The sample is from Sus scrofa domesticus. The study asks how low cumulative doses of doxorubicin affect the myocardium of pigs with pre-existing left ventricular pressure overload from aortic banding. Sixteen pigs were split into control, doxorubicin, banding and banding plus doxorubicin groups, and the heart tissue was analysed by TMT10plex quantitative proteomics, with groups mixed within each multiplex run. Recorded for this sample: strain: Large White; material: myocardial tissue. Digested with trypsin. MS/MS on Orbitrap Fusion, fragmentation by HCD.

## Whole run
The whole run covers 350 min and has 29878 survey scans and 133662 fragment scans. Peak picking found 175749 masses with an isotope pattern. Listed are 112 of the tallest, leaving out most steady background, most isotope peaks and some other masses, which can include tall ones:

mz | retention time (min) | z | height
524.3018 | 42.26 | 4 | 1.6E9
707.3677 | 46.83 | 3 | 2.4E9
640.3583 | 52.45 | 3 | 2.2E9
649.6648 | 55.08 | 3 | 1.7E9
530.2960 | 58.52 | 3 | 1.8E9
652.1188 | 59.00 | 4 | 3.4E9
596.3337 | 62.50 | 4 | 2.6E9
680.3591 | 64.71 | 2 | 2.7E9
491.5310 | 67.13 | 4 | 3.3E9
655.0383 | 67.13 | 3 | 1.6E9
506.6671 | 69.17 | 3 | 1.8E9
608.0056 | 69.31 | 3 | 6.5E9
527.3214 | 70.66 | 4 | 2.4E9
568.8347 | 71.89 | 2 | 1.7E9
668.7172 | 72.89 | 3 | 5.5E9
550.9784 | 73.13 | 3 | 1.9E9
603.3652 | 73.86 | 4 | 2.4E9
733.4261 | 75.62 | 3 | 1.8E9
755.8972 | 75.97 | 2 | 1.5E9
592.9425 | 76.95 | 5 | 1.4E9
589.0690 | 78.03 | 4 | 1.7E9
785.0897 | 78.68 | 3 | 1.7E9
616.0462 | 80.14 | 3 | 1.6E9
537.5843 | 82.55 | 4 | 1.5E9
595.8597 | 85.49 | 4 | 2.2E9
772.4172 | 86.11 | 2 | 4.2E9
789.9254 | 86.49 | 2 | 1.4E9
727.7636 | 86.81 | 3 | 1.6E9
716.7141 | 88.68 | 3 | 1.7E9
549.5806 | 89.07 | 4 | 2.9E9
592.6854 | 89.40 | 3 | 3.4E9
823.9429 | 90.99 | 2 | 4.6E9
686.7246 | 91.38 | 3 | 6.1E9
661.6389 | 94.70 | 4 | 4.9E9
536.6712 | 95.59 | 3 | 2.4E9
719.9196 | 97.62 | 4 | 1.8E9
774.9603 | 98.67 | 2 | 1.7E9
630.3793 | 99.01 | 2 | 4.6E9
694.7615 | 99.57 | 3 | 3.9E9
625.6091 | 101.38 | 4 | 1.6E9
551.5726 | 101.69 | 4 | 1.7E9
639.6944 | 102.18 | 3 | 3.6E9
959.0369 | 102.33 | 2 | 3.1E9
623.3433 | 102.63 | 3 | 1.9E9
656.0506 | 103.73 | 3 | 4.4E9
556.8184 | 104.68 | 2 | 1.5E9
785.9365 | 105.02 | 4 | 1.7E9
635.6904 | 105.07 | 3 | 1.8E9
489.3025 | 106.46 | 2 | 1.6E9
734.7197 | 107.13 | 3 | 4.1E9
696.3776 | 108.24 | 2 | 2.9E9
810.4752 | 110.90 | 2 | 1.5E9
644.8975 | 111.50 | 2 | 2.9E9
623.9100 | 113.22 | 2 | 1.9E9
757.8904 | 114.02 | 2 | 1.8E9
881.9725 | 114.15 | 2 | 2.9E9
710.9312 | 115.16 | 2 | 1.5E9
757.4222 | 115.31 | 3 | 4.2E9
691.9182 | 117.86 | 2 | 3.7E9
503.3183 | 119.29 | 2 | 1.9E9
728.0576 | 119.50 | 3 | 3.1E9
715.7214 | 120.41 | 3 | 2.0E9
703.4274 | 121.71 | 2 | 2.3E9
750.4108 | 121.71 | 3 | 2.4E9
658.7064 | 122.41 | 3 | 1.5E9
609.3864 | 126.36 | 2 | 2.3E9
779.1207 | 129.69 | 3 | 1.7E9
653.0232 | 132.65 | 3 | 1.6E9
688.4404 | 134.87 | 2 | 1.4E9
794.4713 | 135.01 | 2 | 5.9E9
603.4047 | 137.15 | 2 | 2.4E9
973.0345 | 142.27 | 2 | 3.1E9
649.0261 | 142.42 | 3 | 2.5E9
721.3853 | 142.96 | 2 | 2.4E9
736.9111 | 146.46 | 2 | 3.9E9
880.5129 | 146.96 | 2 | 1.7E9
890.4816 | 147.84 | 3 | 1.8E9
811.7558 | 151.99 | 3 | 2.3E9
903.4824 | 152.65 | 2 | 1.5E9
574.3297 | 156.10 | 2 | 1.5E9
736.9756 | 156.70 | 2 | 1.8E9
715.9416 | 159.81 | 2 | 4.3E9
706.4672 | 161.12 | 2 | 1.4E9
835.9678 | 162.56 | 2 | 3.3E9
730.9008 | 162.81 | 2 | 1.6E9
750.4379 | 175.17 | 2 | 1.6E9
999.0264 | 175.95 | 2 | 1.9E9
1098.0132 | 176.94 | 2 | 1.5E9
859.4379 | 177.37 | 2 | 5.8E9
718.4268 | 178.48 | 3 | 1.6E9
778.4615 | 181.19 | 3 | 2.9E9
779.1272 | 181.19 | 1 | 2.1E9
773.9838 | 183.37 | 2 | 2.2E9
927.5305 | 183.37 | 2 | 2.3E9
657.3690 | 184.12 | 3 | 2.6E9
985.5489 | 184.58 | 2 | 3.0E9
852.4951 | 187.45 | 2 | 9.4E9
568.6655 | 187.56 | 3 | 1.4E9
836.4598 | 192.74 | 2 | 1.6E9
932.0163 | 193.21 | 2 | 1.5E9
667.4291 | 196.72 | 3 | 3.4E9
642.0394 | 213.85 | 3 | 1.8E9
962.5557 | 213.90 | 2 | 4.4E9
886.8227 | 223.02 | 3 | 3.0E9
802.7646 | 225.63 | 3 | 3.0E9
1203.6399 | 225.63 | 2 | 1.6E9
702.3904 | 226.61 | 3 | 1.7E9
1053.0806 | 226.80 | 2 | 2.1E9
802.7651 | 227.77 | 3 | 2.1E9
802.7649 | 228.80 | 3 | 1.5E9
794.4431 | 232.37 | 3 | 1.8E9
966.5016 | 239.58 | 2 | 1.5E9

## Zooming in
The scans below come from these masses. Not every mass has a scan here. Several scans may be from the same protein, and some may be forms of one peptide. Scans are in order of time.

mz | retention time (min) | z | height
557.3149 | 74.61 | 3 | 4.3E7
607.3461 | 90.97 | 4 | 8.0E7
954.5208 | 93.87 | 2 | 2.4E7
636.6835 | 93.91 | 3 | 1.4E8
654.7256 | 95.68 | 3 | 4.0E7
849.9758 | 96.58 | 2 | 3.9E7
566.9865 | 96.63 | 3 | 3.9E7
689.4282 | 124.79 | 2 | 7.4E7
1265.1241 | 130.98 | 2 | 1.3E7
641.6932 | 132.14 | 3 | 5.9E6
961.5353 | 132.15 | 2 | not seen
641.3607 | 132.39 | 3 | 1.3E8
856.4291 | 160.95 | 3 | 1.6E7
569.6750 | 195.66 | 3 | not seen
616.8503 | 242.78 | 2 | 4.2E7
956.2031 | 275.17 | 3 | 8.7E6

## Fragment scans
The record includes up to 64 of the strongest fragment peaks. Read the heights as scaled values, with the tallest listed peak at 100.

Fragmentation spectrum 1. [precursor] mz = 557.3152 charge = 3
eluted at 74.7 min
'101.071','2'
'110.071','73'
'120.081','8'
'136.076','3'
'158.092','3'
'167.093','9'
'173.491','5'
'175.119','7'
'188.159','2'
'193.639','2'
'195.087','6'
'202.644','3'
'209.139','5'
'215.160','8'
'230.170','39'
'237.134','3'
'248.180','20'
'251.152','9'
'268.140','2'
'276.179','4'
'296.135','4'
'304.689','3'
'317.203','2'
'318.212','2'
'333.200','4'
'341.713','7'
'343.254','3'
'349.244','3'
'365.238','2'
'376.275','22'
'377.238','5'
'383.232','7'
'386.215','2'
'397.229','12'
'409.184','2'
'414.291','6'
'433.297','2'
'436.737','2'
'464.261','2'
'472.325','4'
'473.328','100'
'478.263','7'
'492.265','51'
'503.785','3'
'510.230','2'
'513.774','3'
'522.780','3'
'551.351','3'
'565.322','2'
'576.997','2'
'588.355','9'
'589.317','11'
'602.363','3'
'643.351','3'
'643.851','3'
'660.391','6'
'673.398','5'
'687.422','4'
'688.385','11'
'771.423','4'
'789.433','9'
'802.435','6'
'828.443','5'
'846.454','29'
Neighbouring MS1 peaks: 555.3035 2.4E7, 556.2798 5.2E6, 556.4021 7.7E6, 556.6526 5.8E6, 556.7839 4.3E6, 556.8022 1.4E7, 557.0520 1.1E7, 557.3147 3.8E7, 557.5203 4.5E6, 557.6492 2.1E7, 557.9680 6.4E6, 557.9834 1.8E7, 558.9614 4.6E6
Call: [TMT6plex]-FDPVTGHVDPK[TMT6plex]
Confidence: confident, 99%
Protein: Hemopexin (HPX, P50828)
Peak identities:
| m/z | ion |
|---|---|
| 376.275 | y1 |
| 473.328 | y2 |
| 588.355 | y3 |
| 687.422 | y4 |
| 377.238 | b1 |
| 492.265 | b2 |
| 589.317 | b3 |
| 688.385 | b4 |
| 789.433 | b5 |
| 846.454 | b6 |
| 771.423 | b5-H2O |
| 828.443 | b6-H2O |
| 349.244 | a1 |
| 660.391 | a4 |
| 167.093 | internal GH-CO |
| 195.087 | internal GH |
| 209.139 | internal HV-CO |
| 237.134 | internal HV |
| 296.135 | internal TGH |
| 409.184 | internal GHVD |
| 110.071 | imm H |
| 120.081 | imm F |
| 230.170 | intact tag |

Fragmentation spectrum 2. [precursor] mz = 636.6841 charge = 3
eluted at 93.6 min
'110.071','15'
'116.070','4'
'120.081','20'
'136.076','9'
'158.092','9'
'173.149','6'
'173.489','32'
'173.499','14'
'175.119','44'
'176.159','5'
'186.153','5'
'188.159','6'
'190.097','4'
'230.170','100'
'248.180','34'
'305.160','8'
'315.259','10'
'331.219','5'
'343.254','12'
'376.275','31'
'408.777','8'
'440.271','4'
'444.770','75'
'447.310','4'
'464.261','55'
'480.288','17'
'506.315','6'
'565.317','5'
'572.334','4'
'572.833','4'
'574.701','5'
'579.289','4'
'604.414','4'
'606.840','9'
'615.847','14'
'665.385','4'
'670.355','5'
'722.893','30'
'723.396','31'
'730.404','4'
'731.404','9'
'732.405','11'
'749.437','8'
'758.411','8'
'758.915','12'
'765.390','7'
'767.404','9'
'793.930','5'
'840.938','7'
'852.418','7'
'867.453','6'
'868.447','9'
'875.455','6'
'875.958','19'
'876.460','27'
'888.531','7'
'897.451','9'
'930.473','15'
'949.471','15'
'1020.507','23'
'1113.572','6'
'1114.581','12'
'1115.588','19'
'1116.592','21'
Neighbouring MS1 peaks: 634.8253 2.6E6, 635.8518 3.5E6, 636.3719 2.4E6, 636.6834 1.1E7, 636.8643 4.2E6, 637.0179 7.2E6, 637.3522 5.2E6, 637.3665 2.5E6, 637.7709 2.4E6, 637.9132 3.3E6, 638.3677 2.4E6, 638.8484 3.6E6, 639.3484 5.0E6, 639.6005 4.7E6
Call: [TMT6plex]-WK[TMT6plex]DAPSSVDAAFR
Confidence: confident, 99%
Protein: Hemopexin (HPX, P50828) (or a close relative)
Peak identities:
| m/z | ion |
|---|---|
| 175.119 | y1 |
| 464.261 | y4 |
| 579.289 | y5 |
| 765.390 | y7 |
| 852.418 | y8 |
| 949.471 | y9 |
| 1020.507 | y10 |
| 888.531 | b3 |
| 444.770 | b3^2 |
| 480.288 | b4^2 |
| 572.334 | b6^2 |
| 615.847 | b7^2 |
| 665.385 | b8^2 |
| 722.893 | b9^2 |
| 758.411 | b10^2 |
| 793.930 | b11^2 |
| 158.092 | y1-NH3 |
| 305.160 | y2-NH3 |
| 606.840 | b7-H2O^2 |
| 120.081 | imm F |
| 230.170 | intact tag |
| 572.833 | b6^2 M+1 |
| 723.396 | b9^2 M+1 |
| 758.915 | b10^2 M+1 |

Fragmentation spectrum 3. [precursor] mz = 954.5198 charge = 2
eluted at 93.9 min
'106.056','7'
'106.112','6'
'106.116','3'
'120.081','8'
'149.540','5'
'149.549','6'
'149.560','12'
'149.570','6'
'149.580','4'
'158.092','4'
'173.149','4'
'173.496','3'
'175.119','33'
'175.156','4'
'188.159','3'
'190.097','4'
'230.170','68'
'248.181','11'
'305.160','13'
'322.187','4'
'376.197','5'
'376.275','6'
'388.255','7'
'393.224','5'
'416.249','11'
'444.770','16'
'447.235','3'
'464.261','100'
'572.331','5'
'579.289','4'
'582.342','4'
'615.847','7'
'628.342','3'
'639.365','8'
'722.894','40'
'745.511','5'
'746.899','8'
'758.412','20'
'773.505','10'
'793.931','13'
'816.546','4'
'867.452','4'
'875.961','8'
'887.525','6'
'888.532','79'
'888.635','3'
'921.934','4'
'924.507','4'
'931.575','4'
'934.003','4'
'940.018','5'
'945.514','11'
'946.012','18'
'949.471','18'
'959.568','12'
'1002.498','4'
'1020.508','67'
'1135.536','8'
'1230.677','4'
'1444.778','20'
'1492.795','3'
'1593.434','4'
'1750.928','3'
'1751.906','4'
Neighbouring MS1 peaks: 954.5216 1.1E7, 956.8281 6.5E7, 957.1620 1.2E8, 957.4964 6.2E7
Same neutral mass as scan 2, at another charge and at about the same time. Shared peaks include that scan's b9^2, b10^2, b11^2, y1, y4, y5, y9 and y10.
Call: [TMT6plex]-WK[TMT6plex]DAPSSVDAAFR
Confidence: confident, 99%
Protein: Hemopexin (HPX, P50828) (or a close relative)
Peak identities:
| m/z | ion |
|---|---|
| 175.119 | y1 |
| 322.187 | y2 |
| 393.224 | y3 |
| 464.261 | y4 |
| 579.289 | y5 |
| 949.471 | y9 |
| 1020.508 | y10 |
| 1135.536 | y11 |
| 1492.795 | y12 |
| 746.899 | y12^2 |
| 416.249 | b1 |
| 773.505 | b2 |
| 888.532 | b3 |
| 959.568 | b4 |
| 572.331 | b6^2 |
| 1230.677 | b7 |
| 615.847 | b7^2 |
| 1444.778 | b9 |
| 722.894 | b9^2 |
| 758.412 | b10^2 |
| 793.931 | b11^2 |
| 158.092 | y1-NH3 |
| 305.160 | y2-NH3 |
| 376.197 | y3-NH3 |
| 447.235 | y4-NH3 |
| 1002.498 | y10-H2O |
| 388.255 | a1 |
| 745.511 | a2 |
| 931.575 | a4 |
| 945.514 | precursor-H2O^2 |
| 946.012 | precursor-NH3^2 |
| 120.081 | imm F |
| 230.170 | intact tag |

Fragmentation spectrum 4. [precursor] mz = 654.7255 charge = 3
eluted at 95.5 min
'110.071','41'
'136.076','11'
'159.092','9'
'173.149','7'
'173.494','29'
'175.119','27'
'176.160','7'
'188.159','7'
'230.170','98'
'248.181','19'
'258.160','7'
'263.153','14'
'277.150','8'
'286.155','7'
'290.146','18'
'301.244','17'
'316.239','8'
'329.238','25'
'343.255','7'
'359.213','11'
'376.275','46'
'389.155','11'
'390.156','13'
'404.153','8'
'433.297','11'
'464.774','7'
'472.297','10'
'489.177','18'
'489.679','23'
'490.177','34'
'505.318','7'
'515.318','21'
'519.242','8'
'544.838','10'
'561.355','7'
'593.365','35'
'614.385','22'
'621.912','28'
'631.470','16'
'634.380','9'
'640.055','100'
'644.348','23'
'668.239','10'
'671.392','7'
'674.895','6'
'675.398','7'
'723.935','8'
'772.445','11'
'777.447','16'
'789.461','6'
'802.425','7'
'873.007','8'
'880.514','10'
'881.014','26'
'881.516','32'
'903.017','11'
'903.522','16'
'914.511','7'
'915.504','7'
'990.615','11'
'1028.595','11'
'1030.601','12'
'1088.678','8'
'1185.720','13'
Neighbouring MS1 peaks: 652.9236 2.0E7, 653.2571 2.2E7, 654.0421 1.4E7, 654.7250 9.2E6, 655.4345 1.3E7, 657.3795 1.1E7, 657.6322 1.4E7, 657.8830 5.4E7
Call: [TMT6plex]-VWVYPPEK[TMT6plex]EK[TMT6plex]
Confidence: confident, 99%
Protein: Hemopexin (HPX, P50828)
Peak identities:
| m/z | ion |
|---|---|
| 376.275 | y1 |
| 505.318 | y2 |
| 1088.678 | y5 |
| 544.838 | y5^2 |
| 1185.720 | y6 |
| 593.365 | y6^2 |
| 674.895 | y7^2 |
| 329.238 | b1 |
| 515.318 | b2 |
| 614.385 | b3 |
| 777.447 | b4 |
| 301.244 | a1 |
| 136.076 | imm Y |
| 159.092 | imm W |
| 230.170 | intact tag |
| 675.398 | y7^2 M+1 |

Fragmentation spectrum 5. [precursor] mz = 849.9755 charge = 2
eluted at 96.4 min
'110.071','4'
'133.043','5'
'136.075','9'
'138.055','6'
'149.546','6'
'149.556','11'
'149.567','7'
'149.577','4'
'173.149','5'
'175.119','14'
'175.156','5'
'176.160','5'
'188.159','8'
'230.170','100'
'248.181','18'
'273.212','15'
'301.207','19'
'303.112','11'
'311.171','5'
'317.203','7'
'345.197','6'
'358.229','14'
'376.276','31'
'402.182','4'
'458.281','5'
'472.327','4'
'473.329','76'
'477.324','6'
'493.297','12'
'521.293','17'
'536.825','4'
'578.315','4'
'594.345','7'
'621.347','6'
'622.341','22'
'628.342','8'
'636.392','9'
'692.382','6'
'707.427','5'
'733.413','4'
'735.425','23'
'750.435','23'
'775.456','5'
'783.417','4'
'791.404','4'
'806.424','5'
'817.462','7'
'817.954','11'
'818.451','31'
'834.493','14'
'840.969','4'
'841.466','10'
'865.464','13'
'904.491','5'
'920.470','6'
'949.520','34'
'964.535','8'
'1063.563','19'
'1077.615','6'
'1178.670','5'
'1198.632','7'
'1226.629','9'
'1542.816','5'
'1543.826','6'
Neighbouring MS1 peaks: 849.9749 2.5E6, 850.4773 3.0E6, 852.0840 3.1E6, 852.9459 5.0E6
Call: [TMT6plex]-AGYTLVDNYPK[TMT6plex]
Confidence: confident, 99%
Protein: Hemopexin (HPX, P50828)
Peak identities:
| m/z | ion |
|---|---|
| 376.276 | y1 |
| 473.329 | y2 |
| 636.392 | y3 |
| 750.435 | y4 |
| 865.464 | y5 |
| 964.535 | y6 |
| 1077.615 | y7 |
| 1178.670 | y8 |
| 301.207 | b1 |
| 358.229 | b2 |
| 521.293 | b3 |
| 622.341 | b4 |
| 735.425 | b5 |
| 834.493 | b6 |
| 949.520 | b7 |
| 1063.563 | b8 |
| 1226.629 | b9 |
| 733.413 | y4-NH3 |
| 273.212 | a1 |
| 493.297 | a3 |
| 594.345 | a4 |
| 707.427 | a5 |
| 1198.632 | a9 |
| 840.969 | precursor-H2O^2 |
| 841.466 | precursor-NH3^2 |
| 136.075 | imm Y |
| 230.170 | intact tag |

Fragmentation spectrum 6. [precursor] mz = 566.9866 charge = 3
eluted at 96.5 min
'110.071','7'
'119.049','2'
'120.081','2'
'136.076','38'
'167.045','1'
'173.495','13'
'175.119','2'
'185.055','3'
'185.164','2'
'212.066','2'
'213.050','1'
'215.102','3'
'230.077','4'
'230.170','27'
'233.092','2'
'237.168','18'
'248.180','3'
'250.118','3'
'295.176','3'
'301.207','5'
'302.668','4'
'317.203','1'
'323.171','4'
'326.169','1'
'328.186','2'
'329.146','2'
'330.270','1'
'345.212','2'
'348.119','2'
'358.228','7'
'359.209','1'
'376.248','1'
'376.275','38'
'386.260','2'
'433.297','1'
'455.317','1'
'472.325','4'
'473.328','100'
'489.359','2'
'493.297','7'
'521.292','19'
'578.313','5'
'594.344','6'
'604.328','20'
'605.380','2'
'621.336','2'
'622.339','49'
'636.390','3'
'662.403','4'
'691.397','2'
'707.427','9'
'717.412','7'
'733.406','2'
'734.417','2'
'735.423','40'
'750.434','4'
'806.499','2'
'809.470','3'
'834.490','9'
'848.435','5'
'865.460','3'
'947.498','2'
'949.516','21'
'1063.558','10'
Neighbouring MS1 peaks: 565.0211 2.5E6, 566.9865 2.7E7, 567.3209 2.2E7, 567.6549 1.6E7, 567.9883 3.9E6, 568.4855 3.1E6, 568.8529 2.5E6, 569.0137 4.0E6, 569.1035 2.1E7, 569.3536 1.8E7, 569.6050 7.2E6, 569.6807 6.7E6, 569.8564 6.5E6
The same neutral mass as scan 5, in a different charge state and at about the same time. Recurring here: scan 5's b6, b7, b8, y1, y2, y3, y4 and y5.
Call: [TMT6plex]-AGYTLVDNYPK[TMT6plex]
Confidence: confident, 99%
Protein: Hemopexin (HPX, P50828)
Peak identities:
| m/z | ion |
|---|---|
| 376.275 | y1 |
| 473.328 | y2 |
| 237.168 | y2^2 |
| 636.390 | y3 |
| 750.434 | y4 |
| 865.460 | y5 |
| 301.207 | b1 |
| 358.228 | b2 |
| 521.292 | b3 |
| 622.339 | b4 |
| 735.423 | b5 |
| 834.490 | b6 |
| 949.516 | b7 |
| 1063.558 | b8 |
| 455.317 | y2-H2O |
| 733.406 | y4-NH3 |
| 848.435 | y5-NH3 |
| 947.498 | y6-NH3 |
| 604.328 | b4-H2O |
| 717.412 | b5-H2O |
| 493.297 | a3 |
| 594.344 | a4 |
| 707.427 | a5 |
| 806.499 | a6 |
| 215.102 | internal VD |
| 230.077 | internal DN |
| 328.186 | internal LVD |
| 329.146 | internal VDN |
| 136.076 | imm Y |
| 230.170 | intact tag |

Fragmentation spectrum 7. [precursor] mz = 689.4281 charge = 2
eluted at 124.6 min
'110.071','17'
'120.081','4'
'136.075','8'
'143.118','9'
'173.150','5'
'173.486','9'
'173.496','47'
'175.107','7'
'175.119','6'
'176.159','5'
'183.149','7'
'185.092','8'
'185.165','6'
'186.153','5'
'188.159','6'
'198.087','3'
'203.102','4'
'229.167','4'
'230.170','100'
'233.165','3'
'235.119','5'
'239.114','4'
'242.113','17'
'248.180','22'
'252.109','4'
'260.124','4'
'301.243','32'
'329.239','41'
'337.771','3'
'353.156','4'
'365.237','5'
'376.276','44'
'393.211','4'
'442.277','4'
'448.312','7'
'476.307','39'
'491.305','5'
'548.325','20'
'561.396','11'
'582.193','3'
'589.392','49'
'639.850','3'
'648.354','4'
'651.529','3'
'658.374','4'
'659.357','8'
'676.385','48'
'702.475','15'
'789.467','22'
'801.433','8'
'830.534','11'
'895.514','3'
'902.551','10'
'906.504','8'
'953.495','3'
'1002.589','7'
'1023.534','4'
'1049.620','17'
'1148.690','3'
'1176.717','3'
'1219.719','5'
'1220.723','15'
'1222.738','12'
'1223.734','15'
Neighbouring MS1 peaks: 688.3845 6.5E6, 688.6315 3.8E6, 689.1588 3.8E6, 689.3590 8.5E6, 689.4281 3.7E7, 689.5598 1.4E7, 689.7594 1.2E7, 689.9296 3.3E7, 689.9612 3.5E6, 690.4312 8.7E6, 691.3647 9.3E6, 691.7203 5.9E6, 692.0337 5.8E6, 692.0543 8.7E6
Call: [TMT6plex]-VFLIQGDK[TMT6plex]
Confidence: confident, 99%
Protein: Hemopexin (HPX, P50828)
Peak identities:
| m/z | ion |
|---|---|
| 376.276 | y1 |
| 491.305 | y2 |
| 548.325 | y3 |
| 676.385 | y4 |
| 789.467 | y5 |
| 902.551 | y6 |
| 1049.620 | y7 |
| 329.239 | b1 |
| 476.307 | b2 |
| 589.392 | b3 |
| 702.475 | b4 |
| 830.534 | b5 |
| 1002.589 | b7 |
| 658.374 | y4-H2O |
| 659.357 | y4-NH3 |
| 301.243 | a1 |
| 448.312 | a2 |
| 561.396 | a3 |
| 120.081 | imm F |
| 230.170 | intact tag |

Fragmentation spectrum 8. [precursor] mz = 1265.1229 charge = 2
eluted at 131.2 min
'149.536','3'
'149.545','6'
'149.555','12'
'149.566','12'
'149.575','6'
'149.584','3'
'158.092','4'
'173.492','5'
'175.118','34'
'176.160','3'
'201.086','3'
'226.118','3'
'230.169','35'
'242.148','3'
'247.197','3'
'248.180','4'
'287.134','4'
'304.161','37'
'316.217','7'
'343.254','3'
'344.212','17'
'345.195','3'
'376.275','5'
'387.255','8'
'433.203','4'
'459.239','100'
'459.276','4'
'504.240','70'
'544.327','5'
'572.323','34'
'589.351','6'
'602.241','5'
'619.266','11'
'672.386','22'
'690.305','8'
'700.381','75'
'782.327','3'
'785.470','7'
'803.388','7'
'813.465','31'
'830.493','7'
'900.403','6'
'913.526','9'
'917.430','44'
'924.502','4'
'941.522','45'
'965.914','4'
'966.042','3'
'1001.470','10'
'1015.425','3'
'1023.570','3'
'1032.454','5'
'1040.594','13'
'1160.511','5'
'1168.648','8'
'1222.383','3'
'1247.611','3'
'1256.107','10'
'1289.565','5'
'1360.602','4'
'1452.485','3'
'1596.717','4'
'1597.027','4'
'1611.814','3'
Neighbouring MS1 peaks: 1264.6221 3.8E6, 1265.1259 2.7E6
Call: not identified
Several fragments fit a peptide of similar m/z: [TMT6plex]-NDLQLQVQAEQDNLADAEER (2+), giving y1 175.118, y2 304.161, y3 433.203, b2 459.239, y4 504.240, b3 572.323, y5 619.266, y6 690.305, b4 700.381, y7 803.388, b5 813.465, y8 917.430, b6 941.522, y9 1032.454, b7 1040.594, y10 1160.511, b8 1168.648, y11 1289.565, y12 1360.602, b12 1611.814

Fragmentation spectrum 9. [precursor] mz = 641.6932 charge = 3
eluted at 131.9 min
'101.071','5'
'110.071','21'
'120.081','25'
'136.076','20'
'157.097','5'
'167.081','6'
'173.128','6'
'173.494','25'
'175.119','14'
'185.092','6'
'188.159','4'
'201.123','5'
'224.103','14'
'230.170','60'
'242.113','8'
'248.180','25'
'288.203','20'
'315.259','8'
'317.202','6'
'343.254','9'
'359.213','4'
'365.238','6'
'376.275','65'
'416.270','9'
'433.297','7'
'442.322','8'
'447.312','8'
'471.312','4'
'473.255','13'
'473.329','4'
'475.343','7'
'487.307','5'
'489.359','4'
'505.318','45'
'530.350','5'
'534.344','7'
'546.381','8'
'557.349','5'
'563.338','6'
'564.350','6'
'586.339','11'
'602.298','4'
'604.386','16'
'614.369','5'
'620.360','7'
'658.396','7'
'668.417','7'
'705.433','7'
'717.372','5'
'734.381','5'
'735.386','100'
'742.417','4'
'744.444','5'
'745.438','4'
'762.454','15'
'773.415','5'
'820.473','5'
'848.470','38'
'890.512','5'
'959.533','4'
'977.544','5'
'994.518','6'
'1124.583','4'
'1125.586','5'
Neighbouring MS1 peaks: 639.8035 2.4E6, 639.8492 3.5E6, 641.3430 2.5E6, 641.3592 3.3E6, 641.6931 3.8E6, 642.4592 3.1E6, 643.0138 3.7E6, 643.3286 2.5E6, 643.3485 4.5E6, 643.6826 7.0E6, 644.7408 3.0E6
Call: [TMT6plex]-SVFGDLPSGAGTVEK[TMT6plex] picked at isotope +1
Confidence: confident, 99%
Protein: Galactose mutarotase (GALM, Q9GKX6)
Peak identities:
| m/z | ion |
|---|---|
| 376.275 | y1 |
| 505.318 | y2 |
| 604.386 | y3 |
| 705.433 | y4 |
| 762.454 | y5 |
| 890.512 | y7 |
| 977.544 | y8 |
| 317.202 | b1 |
| 416.270 | b2 |
| 563.338 | b3 |
| 620.360 | b4 |
| 735.386 | b5 |
| 848.470 | b6 |
| 487.307 | y2-H2O |
| 744.444 | y5-H2O |
| 959.533 | y8-H2O |
| 717.372 | b5-H2O |
| 820.473 | a6 |
| 157.097 | internal PS-CO |
| 167.081 | internal PS-H2O |
| 173.128 | internal TV-CO |
| 185.092 | internal PS |
| 201.123 | internal TV |
| 224.103 | internal PSG-H2O |
| 242.113 | internal PSG |
| 120.081 | imm F |
| 230.170 | intact tag |

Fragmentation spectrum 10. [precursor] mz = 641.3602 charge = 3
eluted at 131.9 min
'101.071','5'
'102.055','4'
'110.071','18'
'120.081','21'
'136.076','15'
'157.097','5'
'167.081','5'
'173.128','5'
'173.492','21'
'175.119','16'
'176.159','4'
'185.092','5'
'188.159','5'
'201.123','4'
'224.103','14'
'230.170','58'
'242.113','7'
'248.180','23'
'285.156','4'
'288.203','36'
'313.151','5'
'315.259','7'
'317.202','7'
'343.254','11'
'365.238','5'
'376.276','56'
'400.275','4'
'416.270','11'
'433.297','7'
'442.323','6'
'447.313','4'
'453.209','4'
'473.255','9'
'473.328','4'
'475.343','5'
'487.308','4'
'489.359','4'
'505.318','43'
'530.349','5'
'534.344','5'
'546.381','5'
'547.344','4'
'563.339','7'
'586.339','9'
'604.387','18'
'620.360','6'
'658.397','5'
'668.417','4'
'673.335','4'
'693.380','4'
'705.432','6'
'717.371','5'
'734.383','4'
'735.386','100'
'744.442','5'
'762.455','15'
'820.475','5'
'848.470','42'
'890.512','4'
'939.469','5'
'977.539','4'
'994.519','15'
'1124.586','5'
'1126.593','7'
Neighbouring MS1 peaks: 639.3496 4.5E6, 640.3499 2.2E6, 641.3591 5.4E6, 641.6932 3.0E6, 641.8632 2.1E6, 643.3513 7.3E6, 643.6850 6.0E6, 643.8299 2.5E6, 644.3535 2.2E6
Call: [TMT6plex]-SVFGDLPSGAGTVEK[TMT6plex]
Confidence: confident, 99%
Protein: Galactose mutarotase (GALM, Q9GKX6)
Peak identities:
| m/z | ion |
|---|---|
| 376.276 | y1 |
| 505.318 | y2 |
| 604.387 | y3 |
| 705.432 | y4 |
| 762.455 | y5 |
| 890.512 | y7 |
| 977.539 | y8 |
| 317.202 | b1 |
| 416.270 | b2 |
| 563.339 | b3 |
| 620.360 | b4 |
| 735.386 | b5 |
| 848.470 | b6 |
| 487.308 | y2-H2O |
| 744.442 | y5-H2O |
| 717.371 | b5-H2O |
| 820.475 | a6 |
| 157.097 | internal PS-CO |
| 167.081 | internal PS-H2O |
| 173.128 | internal TV-CO |
| 185.092 | internal PS |
| 201.123 | internal TV |
| 224.103 | internal PSG-H2O |
| 242.113 | internal PSG |
| 313.151 | internal PSGA |
| 102.055 | imm E |
| 120.081 | imm F |
| 230.170 | intact tag |

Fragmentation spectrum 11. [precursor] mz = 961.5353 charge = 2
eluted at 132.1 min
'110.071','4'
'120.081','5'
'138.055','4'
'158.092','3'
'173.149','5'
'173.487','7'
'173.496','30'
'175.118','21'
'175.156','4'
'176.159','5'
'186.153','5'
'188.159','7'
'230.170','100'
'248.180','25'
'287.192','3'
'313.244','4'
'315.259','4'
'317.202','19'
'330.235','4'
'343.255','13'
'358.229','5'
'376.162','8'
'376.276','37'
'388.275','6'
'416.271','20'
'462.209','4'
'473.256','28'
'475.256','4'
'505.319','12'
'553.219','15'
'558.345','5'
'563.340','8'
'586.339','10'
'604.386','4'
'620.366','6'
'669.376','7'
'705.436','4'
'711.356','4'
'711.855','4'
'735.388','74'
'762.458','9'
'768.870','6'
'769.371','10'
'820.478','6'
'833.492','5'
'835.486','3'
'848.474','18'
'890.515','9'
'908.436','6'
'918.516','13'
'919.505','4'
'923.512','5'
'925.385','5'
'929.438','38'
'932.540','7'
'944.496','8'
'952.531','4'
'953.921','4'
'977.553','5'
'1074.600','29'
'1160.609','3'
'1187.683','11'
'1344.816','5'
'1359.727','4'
Same neutral mass as scan 10, at another charge and at about the same time. The peaks in common include that scan's b6, y1, y2, y3, y4, y5, y7 and y8.
Call: [TMT6plex]-SVFGDLPSGAGTVEK[TMT6plex]
Confidence: confident, 99%
Protein: Galactose mutarotase (GALM, Q9GKX6)
Peak identities:
| m/z | ion |
|---|---|
| 376.276 | y1 |
| 505.319 | y2 |
| 604.386 | y3 |
| 705.436 | y4 |
| 762.458 | y5 |
| 833.492 | y6 |
| 890.515 | y7 |
| 977.553 | y8 |
| 1074.600 | y9 |
| 1187.683 | y10 |
| 1359.727 | y12 |
| 317.202 | b1 |
| 416.271 | b2 |
| 563.340 | b3 |
| 620.366 | b4 |
| 735.388 | b5 |
| 848.474 | b6 |
| 1160.609 | b10 |
| 388.275 | a2 |
| 820.478 | a6 |
| 952.531 | precursor-H2O^2 |
| 120.081 | imm F |
| 230.170 | intact tag |

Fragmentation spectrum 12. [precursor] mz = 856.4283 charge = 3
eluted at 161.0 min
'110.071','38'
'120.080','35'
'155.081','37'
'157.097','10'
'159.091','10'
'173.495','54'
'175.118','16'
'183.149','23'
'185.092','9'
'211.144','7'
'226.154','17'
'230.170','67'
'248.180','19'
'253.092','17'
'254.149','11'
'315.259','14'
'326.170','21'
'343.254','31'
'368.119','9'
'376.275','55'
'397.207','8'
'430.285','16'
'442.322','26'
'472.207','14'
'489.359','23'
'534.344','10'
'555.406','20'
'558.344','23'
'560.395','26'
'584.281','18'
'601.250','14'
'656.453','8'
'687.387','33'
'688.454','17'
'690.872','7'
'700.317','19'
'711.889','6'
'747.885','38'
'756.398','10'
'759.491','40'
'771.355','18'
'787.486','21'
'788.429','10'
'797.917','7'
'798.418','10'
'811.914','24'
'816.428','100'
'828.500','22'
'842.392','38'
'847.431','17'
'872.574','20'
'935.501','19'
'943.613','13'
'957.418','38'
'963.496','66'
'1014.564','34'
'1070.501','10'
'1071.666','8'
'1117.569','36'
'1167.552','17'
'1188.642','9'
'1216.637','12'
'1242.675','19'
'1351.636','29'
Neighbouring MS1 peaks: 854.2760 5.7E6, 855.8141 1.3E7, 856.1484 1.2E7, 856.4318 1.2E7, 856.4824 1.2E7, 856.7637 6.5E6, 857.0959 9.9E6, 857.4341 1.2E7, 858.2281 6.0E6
Call: [TMT6plex]-SLQEEFPGVPSPLDAAVEC[Carbamidomethyl]HR
Confidence: confident, 98%
Protein: Hemopexin (HPX, P50828)
Peak identities:
| m/z | ion |
|---|---|
| 175.118 | y1 |
| 472.207 | y3 |
| 601.250 | y4 |
| 700.317 | y5 |
| 771.355 | y6 |
| 842.392 | y7 |
| 957.418 | y8 |
| 1070.501 | y9 |
| 1167.552 | y10 |
| 584.281 | y10^2 |
| 1351.636 | y12 |
| 430.285 | b2 |
| 558.344 | b3 |
| 687.387 | b4 |
| 816.428 | b5 |
| 963.496 | b6 |
| 1117.569 | b8 |
| 1216.637 | b9 |
| 798.418 | b5-H2O |
| 788.429 | a5 |
| 935.501 | a6 |
| 1188.642 | a9 |
| 155.081 | internal PG |
| 157.097 | internal GV |
| 183.149 | internal PL-CO |
| 185.092 | internal PS |
| 211.144 | internal PL |
| 254.149 | internal PGV |
| 326.170 | internal PLD |
| 397.207 | internal PLDA |
| 110.071 | imm H |
| 120.080 | imm F |
| 230.170 | intact tag |
Likely co-fragmented peptide: [TMT6plex]-IVITGDADIDHDQALAQAIK[TMT6plex] (3+), giving y1 376.275, b2 442.322, y2 489.359, b3 555.406, y3 560.395, b4 656.453, y4 688.454, y5 759.491, b6 828.500, y6 872.574, y7 943.613, b8 1014.564, y8 1071.666, b10 1242.675

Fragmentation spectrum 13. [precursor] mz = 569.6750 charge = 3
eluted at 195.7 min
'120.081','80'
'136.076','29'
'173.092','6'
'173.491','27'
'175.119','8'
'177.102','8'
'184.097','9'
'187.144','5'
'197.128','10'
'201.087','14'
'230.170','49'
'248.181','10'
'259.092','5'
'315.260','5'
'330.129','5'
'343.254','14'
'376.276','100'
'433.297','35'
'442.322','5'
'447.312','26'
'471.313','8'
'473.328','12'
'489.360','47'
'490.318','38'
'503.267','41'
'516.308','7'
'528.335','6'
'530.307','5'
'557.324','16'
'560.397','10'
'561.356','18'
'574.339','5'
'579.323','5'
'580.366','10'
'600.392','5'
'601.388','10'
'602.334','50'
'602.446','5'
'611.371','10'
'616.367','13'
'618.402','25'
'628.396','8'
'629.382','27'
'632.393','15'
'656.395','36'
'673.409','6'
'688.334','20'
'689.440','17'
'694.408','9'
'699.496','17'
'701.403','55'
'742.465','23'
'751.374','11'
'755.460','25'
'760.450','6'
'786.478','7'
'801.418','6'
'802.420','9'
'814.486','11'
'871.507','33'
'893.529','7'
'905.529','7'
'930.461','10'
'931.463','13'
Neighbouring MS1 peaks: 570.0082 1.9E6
Call: [TMT6plex]-ASDVVLGFAELK[TMT6plex]
Confidence: confident, 99%
Protein: Galactose mutarotase (GALM, Q9GKX6)
Peak identities:
| m/z | ion |
|---|---|
| 376.276 | y1 |
| 489.360 | y2 |
| 618.402 | y3 |
| 689.440 | y4 |
| 893.529 | y6 |
| 503.267 | b3 |
| 602.334 | b4 |
| 701.403 | b5 |
| 814.486 | b6 |
| 871.507 | b7 |
| 600.392 | y3-H2O |
| 574.339 | a4 |
| 673.409 | a5 |
| 120.081 | imm F |
| 230.170 | intact tag |
Likely co-fragmented peptide: [TMT6plex]-GNVGVVLFNFGK[TMT6plex] (3+), giving y2 433.297, b4 557.324, y3 580.366, b5 656.395, y4 694.408, b6 755.460

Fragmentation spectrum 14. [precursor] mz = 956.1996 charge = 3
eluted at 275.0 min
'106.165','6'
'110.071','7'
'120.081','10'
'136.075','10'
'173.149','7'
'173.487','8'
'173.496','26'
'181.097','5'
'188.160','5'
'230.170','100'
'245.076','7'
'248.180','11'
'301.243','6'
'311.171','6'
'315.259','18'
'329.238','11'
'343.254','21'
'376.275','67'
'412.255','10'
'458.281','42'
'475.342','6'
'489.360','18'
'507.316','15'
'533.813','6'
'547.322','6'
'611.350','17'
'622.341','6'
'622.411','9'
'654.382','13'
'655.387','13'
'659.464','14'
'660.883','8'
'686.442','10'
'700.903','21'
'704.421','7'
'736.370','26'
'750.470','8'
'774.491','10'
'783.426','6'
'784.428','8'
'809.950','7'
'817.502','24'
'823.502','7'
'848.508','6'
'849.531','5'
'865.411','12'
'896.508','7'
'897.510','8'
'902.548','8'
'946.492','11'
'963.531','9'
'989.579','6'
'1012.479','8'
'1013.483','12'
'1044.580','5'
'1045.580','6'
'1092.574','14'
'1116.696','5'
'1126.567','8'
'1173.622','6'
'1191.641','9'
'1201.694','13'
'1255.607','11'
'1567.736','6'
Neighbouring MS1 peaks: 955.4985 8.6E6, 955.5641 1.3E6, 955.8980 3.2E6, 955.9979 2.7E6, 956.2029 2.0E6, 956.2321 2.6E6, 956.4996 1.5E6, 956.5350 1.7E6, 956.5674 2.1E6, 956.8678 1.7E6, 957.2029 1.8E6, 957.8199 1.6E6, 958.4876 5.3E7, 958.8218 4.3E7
Call: [TMT6plex]-LLSSAFDEVYPTLPTDVQTAIK[TMT6plex]
Confidence: probable, 90%
Protein: Importin 5 (IPO5, A0A5G2RIC0)
Peak identities:
| m/z | ion |
|---|---|
| 376.275 | y1 |
| 489.360 | y2 |
| 1201.694 | y9 |
| 343.254 | b1 |
| 848.508 | b6 |
| 963.531 | b7 |
| 1092.574 | b8 |
| 1191.641 | b9 |
| 1173.622 | b9-H2O |
| 315.259 | a1 |
| 120.081 | imm F |
| 136.075 | imm Y |
| 230.170 | intact tag |

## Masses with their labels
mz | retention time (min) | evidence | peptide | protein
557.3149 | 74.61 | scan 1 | [TMT6plex]-FDPVTGHVDPK[TMT6plex] | HPX
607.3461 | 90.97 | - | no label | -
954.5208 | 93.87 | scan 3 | [TMT6plex]-WK[TMT6plex]DAPSSVDAAFR | HPX (or a close relative)
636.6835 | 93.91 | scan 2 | [TMT6plex]-WK[TMT6plex]DAPSSVDAAFR | HPX (or a close relative)
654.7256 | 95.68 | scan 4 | [TMT6plex]-VWVYPPEK[TMT6plex]EK[TMT6plex] | HPX
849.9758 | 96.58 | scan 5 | [TMT6plex]-AGYTLVDNYPK[TMT6plex] | HPX
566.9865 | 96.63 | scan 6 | [TMT6plex]-AGYTLVDNYPK[TMT6plex] | HPX
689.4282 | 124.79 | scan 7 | [TMT6plex]-VFLIQGDK[TMT6plex] | HPX
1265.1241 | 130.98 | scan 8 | no label | -
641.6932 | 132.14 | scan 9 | [TMT6plex]-SVFGDLPSGAGTVEK[TMT6plex] picked at isotope +1 | GALM
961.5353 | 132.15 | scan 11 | [TMT6plex]-SVFGDLPSGAGTVEK[TMT6plex] | GALM
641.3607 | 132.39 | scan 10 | [TMT6plex]-SVFGDLPSGAGTVEK[TMT6plex] | GALM
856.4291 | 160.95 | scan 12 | [TMT6plex]-SLQEEFPGVPSPLDAAVEC[Carbamidomethyl]HR | HPX
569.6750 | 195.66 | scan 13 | [TMT6plex]-ASDVVLGFAELK[TMT6plex] | GALM
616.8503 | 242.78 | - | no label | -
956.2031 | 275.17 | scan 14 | [TMT6plex]-LLSSAFDEVYPTLPTDVQTAIK[TMT6plex] | IPO5

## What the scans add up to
- Scans 1, 2, 3, 4, 5, 6, 7 and 12: 6 peptides of Hemopexin (HPX, P50828). These scans cover residues 92-104, 110-127, 132-152, 210-220 and 326-336 of its 459 residues. 1 of the peptides could also come from a close relative.
- Scans 9, 10, 11 and 13: 2 peptides of Galactose mutarotase (GALM, Q9GKX6). These scans cover residues 7-21 and 52-63 of its 342 residues.